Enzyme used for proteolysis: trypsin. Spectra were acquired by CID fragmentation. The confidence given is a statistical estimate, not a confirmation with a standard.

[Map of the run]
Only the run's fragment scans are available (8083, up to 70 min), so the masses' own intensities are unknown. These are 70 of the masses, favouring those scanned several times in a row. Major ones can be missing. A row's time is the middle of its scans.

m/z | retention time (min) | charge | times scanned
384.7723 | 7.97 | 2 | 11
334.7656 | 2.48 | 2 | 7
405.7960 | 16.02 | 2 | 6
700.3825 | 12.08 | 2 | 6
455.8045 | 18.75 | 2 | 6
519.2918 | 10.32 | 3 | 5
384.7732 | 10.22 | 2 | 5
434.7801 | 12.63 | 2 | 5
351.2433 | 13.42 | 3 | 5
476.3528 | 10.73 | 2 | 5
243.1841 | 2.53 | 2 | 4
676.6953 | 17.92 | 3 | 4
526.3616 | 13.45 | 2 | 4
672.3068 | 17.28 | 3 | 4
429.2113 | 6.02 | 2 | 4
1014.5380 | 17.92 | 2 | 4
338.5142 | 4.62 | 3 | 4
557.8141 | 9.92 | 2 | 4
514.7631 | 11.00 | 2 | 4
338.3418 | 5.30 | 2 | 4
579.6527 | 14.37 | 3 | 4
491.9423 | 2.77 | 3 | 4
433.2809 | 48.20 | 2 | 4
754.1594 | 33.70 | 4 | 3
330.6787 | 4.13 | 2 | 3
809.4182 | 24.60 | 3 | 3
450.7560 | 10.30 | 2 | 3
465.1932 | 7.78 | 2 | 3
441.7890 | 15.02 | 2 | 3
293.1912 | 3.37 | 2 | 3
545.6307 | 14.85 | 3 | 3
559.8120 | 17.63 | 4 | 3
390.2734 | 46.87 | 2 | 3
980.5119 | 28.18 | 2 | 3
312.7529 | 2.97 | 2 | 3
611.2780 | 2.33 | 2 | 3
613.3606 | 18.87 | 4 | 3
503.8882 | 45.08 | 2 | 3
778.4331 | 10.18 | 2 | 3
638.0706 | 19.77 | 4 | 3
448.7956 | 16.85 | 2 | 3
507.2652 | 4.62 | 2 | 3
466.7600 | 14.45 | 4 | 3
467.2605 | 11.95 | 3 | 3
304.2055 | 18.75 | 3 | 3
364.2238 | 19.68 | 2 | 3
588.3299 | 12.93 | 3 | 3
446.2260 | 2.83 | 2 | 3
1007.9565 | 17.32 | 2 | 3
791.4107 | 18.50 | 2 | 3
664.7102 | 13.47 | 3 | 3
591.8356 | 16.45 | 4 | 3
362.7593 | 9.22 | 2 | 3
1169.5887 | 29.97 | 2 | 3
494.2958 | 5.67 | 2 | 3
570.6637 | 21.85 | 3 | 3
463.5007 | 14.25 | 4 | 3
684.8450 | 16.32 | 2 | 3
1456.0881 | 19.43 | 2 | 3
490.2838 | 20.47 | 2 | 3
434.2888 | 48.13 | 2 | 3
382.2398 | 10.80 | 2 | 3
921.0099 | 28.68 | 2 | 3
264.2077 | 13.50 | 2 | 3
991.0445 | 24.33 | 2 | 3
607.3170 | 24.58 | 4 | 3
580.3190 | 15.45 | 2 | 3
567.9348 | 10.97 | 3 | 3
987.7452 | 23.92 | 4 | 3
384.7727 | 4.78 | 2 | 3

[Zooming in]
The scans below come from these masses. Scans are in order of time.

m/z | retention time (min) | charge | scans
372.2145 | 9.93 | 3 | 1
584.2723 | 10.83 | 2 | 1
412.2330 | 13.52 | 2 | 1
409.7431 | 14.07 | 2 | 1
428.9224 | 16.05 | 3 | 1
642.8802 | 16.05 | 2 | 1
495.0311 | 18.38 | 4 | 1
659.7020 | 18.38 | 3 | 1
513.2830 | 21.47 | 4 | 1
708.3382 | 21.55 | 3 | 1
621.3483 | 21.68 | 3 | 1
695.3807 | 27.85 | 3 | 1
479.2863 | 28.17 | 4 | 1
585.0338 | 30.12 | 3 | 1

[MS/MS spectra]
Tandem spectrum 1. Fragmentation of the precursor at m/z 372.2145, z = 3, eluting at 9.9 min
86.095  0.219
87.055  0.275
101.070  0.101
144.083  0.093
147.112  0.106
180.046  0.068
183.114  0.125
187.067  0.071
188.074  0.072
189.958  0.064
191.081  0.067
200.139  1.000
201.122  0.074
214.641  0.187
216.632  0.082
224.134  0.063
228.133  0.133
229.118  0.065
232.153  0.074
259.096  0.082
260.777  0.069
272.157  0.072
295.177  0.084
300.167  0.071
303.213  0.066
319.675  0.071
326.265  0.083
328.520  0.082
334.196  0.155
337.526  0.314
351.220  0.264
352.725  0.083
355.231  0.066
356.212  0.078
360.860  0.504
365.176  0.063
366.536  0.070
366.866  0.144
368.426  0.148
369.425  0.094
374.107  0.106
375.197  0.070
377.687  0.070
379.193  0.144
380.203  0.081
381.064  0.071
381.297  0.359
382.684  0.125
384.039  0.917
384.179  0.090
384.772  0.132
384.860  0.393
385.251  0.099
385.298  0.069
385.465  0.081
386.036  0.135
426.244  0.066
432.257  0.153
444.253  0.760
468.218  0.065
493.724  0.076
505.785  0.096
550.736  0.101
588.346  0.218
Proposed sequence: NIGELGVEKR [highly likely, 85%]
Labelled peaks: [(86.095, "imm(L/I)"), (87.055, "a1"), (200.139, "a2"), (216.632, "y3++"), (228.133, "b2"), (303.213, "y2"), (334.196, "y9+++"), (351.220, "y6++"), (366.536, "prec-NH3+++"), (432.257, "y3"), (444.253, "y8++"), (588.346, "y5")]

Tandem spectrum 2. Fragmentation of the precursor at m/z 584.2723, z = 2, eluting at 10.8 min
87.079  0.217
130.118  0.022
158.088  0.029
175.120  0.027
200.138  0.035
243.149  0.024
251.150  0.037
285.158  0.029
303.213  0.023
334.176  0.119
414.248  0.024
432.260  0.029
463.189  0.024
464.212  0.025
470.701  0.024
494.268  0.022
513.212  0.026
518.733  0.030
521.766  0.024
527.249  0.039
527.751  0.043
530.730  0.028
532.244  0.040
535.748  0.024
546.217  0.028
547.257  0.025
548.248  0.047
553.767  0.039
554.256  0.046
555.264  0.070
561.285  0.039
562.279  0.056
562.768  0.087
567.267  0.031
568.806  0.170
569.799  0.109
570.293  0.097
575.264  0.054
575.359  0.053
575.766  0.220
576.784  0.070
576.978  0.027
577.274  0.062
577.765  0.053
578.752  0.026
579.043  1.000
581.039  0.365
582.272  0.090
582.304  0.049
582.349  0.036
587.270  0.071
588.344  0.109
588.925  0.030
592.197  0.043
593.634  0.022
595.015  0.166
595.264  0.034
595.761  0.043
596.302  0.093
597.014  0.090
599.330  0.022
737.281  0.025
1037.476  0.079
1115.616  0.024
Proposed sequence: NIGELGVEKR + an iron(III) ion in place of three protons (+52.911 Da) (site open) [about even, 40%]
Labelled peaks: [(175.120, "y1"), (200.138, "a2"), (285.158, "b3"), (303.213, "y2"), (414.248, "y3-H2O"), (432.260, "y3"), (470.701, "y8++"), (518.733, "y9-NH3++"), (527.249, "y9++"), (527.751, "y9++ iso1"), (575.264, "prec-H2O++"), (575.766, "prec-NH3++"), (588.344, "y5")]

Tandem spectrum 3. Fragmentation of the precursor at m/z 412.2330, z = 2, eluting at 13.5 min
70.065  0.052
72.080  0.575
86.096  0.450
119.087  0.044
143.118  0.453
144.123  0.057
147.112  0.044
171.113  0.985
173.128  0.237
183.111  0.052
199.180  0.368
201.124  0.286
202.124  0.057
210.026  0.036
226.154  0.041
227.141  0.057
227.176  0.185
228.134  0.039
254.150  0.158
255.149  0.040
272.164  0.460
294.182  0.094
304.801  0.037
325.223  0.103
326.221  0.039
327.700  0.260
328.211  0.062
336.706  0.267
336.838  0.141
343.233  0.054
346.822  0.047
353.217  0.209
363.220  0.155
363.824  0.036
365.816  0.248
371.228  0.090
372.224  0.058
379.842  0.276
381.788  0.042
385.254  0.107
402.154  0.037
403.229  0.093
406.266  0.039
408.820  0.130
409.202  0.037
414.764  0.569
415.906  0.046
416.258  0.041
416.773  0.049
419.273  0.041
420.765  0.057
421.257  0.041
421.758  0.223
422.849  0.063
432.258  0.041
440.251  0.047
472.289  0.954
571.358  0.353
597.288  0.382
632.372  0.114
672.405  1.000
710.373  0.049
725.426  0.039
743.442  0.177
Proposed sequence: LLTSDFK [highly likely, 90%]
Labelled peaks: [(86.096, "imm(L/I)"), (147.112, "y1"), (199.180, "a2"), (227.176, "b2"), (294.182, "y2"), (403.229, "prec-H2O++"), (597.288, "y5"), (710.373, "y6")]

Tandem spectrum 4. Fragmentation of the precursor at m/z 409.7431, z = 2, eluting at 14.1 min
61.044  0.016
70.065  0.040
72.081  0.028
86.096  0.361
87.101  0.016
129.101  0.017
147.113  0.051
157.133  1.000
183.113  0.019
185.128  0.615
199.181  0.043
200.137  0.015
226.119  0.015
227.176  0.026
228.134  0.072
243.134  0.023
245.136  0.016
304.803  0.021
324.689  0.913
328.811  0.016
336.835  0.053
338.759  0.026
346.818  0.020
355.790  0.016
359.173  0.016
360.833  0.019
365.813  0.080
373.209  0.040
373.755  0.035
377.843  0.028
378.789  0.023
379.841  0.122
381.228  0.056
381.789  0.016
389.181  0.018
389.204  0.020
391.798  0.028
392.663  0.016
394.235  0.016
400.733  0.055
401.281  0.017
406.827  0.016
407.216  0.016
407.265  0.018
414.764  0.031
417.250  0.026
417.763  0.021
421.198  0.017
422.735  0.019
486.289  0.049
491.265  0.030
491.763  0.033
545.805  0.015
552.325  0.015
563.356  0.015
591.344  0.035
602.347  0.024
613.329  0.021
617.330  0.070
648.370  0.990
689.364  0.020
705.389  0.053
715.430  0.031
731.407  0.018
Proposed sequence: no reliable match

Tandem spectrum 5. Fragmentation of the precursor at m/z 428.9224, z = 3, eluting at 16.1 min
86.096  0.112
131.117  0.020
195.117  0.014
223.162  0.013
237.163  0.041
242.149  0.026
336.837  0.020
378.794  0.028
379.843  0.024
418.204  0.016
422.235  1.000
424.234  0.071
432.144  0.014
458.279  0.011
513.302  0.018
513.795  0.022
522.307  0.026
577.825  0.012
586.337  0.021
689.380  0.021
Proposed sequence: LQQLIEDLKGK [almost certain, 99%]
Labelled peaks: [(86.096, "imm(L/I)"), (223.162, "y4++"), (242.149, "b2"), (458.279, "y8++"), (513.302, "y9-H2O++"), (513.795, "y9-NH3++"), (522.307, "y9++"), (577.825, "y10-NH3++"), (586.337, "y10++"), (689.380, "y6")]

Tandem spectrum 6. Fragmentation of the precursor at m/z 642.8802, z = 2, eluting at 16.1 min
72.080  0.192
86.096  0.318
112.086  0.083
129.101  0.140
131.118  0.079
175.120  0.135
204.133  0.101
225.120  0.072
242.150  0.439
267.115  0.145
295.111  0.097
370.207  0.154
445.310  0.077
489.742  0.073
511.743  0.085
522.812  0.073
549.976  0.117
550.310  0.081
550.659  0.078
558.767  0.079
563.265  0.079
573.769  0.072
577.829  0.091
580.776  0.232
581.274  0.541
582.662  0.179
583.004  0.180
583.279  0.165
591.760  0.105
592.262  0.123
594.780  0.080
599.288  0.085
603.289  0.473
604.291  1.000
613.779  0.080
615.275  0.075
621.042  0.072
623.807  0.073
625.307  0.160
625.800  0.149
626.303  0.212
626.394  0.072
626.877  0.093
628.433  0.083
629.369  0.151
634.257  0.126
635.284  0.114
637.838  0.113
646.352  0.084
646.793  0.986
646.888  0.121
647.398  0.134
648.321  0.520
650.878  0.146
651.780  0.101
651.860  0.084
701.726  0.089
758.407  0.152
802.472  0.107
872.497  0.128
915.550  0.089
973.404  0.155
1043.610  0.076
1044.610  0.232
Proposed sequence: LQQLIEDLKGK [highly likely, 90%]
Labelled peaks: [(86.096, "imm(L/I)"), (129.101, "y1-H2O"), (204.133, "y2"), (225.120, "b2-NH3"), (242.150, "b2"), (370.207, "b3"), (445.310, "y4"), (577.829, "y10-NH3++"), (802.472, "y7"), (915.550, "y8"), (1043.610, "y9")]

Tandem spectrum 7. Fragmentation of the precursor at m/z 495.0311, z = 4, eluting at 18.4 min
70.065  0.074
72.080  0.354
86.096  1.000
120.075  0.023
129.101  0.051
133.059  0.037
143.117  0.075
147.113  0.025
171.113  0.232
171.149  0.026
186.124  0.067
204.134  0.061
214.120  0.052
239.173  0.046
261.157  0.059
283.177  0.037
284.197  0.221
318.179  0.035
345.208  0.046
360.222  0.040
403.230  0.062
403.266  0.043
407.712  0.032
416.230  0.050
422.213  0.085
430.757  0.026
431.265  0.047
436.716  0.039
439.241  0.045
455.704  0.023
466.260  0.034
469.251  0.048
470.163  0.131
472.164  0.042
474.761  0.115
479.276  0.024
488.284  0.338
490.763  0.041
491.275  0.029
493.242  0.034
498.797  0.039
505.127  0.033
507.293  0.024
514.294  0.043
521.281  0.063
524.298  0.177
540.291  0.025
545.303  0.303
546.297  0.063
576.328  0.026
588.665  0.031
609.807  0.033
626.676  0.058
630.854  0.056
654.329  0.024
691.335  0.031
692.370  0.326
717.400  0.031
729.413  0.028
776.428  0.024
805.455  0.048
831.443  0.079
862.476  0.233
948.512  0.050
Proposed sequence: VNAHVPVNVVATIQMKEK [almost certain, 99%]
Labelled peaks: [(70.065, "imm(P)"), (72.080, "imm(V)"), (86.096, "imm(L/I)"), (129.101, "y1-H2O"), (143.117, "int. VA-CO"), (147.113, "y1"), (171.113, "int. VA"), (186.124, "a2"), (214.120, "b2"), (407.712, "b8-NH3++"), (416.230, "b8++"), (422.213, "b4"), (439.241, "y7++"), (474.761, "y8++"), (490.763, "prec-NH3++++"), (521.281, "b5"), (524.298, "y9++"), (588.665, "y16+++"), (626.676, "y17+++"), (630.854, "y11++"), (717.400, "b7"), (776.428, "y6"), (831.443, "b8"), (948.512, "y8")]

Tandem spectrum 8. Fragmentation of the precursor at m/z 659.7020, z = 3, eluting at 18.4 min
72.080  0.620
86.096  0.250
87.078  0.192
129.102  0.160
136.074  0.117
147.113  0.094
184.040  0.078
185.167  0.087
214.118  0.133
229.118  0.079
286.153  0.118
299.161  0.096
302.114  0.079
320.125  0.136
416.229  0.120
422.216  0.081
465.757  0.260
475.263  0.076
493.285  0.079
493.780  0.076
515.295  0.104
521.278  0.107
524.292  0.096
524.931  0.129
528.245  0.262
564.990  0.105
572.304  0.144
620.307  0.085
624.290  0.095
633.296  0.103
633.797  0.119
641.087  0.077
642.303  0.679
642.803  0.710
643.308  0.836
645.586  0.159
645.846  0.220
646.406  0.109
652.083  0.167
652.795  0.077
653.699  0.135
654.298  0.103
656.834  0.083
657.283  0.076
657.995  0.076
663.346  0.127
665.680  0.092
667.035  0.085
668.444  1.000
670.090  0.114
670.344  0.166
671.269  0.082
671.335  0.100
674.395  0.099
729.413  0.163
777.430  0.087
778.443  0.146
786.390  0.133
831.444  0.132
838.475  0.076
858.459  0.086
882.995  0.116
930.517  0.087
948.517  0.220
Same neutral mass as scan 7, in a different charge state and at about the same time. The peaks in common include that scan's b2, b4, b5, b8, b8++, y1, y8 and y9++.
Proposed sequence: VNAHVPVNVVATIQMKEK [highly likely, 90%]
Labelled peaks: [(72.080, "imm(V)"), (86.096, "imm(L/I)"), (129.102, "y1-H2O"), (147.113, "y1"), (214.118, "b2"), (416.229, "b8++"), (422.216, "b4"), (465.757, "b9++"), (493.285, "a5"), (515.295, "b10++"), (521.278, "b5"), (524.292, "y9++"), (653.699, "prec-H2O+++"), (663.346, "y5"), (778.443, "y14++"), (831.444, "b8"), (930.517, "b9"), (948.517, "y8")]

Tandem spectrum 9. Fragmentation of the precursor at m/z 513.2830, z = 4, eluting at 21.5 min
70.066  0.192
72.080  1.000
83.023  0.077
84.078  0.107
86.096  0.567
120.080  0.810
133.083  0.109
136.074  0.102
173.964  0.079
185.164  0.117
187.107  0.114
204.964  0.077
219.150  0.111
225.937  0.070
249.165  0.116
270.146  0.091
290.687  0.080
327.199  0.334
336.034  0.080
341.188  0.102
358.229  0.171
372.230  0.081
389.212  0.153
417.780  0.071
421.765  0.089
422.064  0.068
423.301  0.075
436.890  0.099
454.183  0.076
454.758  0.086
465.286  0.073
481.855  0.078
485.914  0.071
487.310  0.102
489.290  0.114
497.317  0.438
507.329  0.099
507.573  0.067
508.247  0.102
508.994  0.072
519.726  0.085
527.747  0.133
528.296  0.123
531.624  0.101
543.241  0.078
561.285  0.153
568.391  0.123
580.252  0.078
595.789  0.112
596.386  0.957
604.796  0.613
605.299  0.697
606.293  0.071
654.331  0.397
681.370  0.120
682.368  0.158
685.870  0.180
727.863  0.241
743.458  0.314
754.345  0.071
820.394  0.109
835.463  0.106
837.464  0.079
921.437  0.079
Proposed sequence: LRVQVFVSSITESDRWK [almost certain, 99%]
Labelled peaks: [(72.080, "imm(V)"), (86.096, "imm(L/I)"), (120.080, "imm(F)"), (187.107, "int. VS"), (249.165, "b4++"), (372.230, "b6++"), (421.765, "b7++"), (465.286, "b8++"), (489.290, "y3"), (497.317, "b4"), (561.285, "y9++"), (568.391, "a5"), (595.789, "y10-H2O++"), (596.386, "b5"), (604.796, "y10++"), (605.299, "y10++ iso1"), (654.331, "y11++"), (727.863, "y12++"), (743.458, "b6"), (820.394, "y6"), (921.437, "y7")]

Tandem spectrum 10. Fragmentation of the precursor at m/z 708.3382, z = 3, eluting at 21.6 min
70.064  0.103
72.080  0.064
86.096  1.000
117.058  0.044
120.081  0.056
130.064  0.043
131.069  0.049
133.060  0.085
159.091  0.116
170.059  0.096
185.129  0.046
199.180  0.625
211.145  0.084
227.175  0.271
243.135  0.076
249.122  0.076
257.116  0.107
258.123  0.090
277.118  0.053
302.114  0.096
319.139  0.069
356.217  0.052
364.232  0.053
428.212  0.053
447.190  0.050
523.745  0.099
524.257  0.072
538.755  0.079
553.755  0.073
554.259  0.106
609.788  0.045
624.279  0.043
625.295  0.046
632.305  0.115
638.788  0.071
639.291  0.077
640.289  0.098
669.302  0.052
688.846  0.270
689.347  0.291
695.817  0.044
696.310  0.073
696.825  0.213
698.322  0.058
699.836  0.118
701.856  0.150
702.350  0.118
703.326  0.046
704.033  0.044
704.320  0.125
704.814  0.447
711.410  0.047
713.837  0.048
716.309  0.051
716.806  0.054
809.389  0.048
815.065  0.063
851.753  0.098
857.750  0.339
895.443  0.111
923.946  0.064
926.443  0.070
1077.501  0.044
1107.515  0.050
Proposed sequence: EFSTSC(cam)KPFISGLNFC(cam)TK [about even, 60%]
Labelled peaks: [(70.064, "imm(P)"), (86.096, "imm(L/I)"), (120.081, "imm(F)"), (249.122, "a2"), (277.118, "b2"), (447.190, "b4-H2O"), (669.302, "y5"), (923.946, "y16++"), (926.443, "y8")]

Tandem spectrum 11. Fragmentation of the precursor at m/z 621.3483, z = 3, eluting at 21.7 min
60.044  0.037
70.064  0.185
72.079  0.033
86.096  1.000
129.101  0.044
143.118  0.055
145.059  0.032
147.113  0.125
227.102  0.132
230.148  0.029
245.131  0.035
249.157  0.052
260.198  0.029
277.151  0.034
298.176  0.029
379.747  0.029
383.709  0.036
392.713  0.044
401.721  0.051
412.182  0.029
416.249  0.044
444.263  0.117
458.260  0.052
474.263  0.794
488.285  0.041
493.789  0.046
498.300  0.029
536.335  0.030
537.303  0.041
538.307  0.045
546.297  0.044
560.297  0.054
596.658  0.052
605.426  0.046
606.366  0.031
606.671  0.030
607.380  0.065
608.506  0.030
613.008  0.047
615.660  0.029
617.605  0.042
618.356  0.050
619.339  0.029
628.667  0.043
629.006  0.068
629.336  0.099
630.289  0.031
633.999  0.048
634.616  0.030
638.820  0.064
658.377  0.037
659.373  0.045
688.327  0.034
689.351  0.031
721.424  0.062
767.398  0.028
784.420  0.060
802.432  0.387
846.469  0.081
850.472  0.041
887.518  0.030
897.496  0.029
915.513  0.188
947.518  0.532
Proposed sequence: SSKLEISGLPENAYLLK [almost certain, 99%]
Labelled peaks: [(60.044, "a1"), (70.064, "imm(P)"), (86.096, "imm(L/I)"), (129.101, "y1-H2O"), (145.059, "int. SG"), (147.113, "y1"), (227.102, "int. PE"), (260.198, "y2"), (392.713, "b8-H2O++"), (401.721, "b8++"), (412.182, "int. PENA"), (416.249, "b4"), (458.260, "b9++"), (474.263, "y8++"), (607.380, "y5"), (658.377, "b6"), (659.373, "y12++"), (688.327, "int. PENAYL"), (721.424, "y6"), (784.420, "b8-H2O"), (802.432, "b8"), (850.472, "y7"), (887.518, "a9"), (897.496, "b9-H2O"), (915.513, "b9"), (947.518, "y8")]

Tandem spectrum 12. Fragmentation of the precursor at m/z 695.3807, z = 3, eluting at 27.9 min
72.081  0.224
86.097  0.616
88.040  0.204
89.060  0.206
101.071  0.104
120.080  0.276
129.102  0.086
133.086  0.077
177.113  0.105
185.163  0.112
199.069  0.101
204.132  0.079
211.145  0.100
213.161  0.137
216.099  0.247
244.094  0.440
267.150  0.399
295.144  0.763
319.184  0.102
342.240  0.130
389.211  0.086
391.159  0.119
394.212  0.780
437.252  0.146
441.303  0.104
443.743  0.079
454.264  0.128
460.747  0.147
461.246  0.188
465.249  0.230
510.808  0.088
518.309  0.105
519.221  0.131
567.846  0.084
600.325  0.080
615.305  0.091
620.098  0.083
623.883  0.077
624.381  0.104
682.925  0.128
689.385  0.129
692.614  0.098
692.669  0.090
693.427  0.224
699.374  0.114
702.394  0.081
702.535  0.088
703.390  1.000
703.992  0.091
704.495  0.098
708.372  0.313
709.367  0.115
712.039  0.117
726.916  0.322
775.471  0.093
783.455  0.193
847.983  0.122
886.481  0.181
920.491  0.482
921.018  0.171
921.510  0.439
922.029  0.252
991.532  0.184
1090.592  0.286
Proposed sequence: NEFQIPDLKIPEFQLPR [about even, 50%]
Labelled peaks: [(86.097, "imm(L/I)"), (88.040, "imm(D)"), (101.071, "imm(Q)"), (120.080, "imm(F)"), (216.099, "a2"), (244.094, "b2"), (391.159, "b3"), (443.743, "y7++"), (454.264, "int. PDLK"), (519.221, "b4"), (726.916, "y12++"), (783.455, "y13++"), (886.481, "y7"), (921.018, "y15++")]

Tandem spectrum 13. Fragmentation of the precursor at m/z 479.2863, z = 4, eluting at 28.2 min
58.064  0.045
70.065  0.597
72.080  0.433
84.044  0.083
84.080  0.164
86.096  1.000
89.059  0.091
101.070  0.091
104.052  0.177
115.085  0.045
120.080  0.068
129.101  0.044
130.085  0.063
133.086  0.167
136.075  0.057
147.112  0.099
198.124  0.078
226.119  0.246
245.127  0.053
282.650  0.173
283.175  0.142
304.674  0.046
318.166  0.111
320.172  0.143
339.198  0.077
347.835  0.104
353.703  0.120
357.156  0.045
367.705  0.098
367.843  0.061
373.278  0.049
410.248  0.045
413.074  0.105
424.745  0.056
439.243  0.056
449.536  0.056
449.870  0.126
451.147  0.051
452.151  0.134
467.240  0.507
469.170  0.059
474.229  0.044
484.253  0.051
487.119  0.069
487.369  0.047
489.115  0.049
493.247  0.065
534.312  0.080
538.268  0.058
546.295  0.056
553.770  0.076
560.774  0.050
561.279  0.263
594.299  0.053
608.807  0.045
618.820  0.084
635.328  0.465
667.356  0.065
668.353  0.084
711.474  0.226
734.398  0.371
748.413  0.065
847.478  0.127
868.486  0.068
Proposed sequence: YRFPAVLPQMPLQLIK [highly likely, 90%]
Labelled peaks: [(70.065, "imm(P)"), (72.080, "imm(V)"), (84.044, "imm(Q-NH3)"), (84.080, "imm(K-NH3)"), (86.096, "imm(L/I)"), (101.070, "imm(Q)"), (104.052, "imm(M)"), (120.080, "imm(F)"), (129.101, "y1-H2O"), (130.085, "y1-NH3"), (136.075, "imm(Y)"), (147.112, "y1"), (198.124, "int. PQ-CO"), (226.119, "int. PQ"), (245.127, "int. FP"), (282.650, "b4++"), (318.166, "b5++"), (320.172, "b2"), (357.156, "int. PQM"), (367.705, "b6++"), (373.278, "y3"), (439.243, "a3"), (467.240, "b3"), (534.312, "y9++"), (635.328, "b5"), (711.474, "y6"), (734.398, "b6"), (847.478, "b7")]

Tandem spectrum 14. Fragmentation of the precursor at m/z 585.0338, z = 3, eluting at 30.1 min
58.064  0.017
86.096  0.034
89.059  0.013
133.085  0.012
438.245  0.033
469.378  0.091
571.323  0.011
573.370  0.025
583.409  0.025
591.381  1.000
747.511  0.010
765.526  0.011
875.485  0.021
Proposed sequence: IKLPVITIPEELFLK [about even, 60%]
Labelled peaks: [(86.096, "imm(L/I)"), (438.245, "y7++"), (747.511, "b7-H2O"), (765.526, "b7"), (875.485, "y7")]

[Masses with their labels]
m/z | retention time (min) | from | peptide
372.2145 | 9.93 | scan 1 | NIGELGVEKR
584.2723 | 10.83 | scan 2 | NIGELGVEKR and an iron(III) ion in place of three protons (+52.911 Da), position not fixed by the fragments (only a guess)
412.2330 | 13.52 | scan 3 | LLTSDFK
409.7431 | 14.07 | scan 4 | unknown
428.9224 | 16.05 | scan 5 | LQQLIEDLKGK
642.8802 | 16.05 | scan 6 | LQQLIEDLKGK
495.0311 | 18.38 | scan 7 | VNAHVPVNVVATIQMKEK
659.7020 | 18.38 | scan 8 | VNAHVPVNVVATIQMKEK
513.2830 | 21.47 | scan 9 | LRVQVFVSSITESDRWK
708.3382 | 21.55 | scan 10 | EFSTSC(cam)KPFISGLNFC(cam)TK (uncertain)
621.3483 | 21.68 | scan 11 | SSKLEISGLPENAYLLK
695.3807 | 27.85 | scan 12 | NEFQIPDLKIPEFQLPR (uncertain)
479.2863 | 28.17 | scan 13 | YRFPAVLPQMPLQLIK
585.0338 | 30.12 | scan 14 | IKLPVITIPEELFLK (uncertain)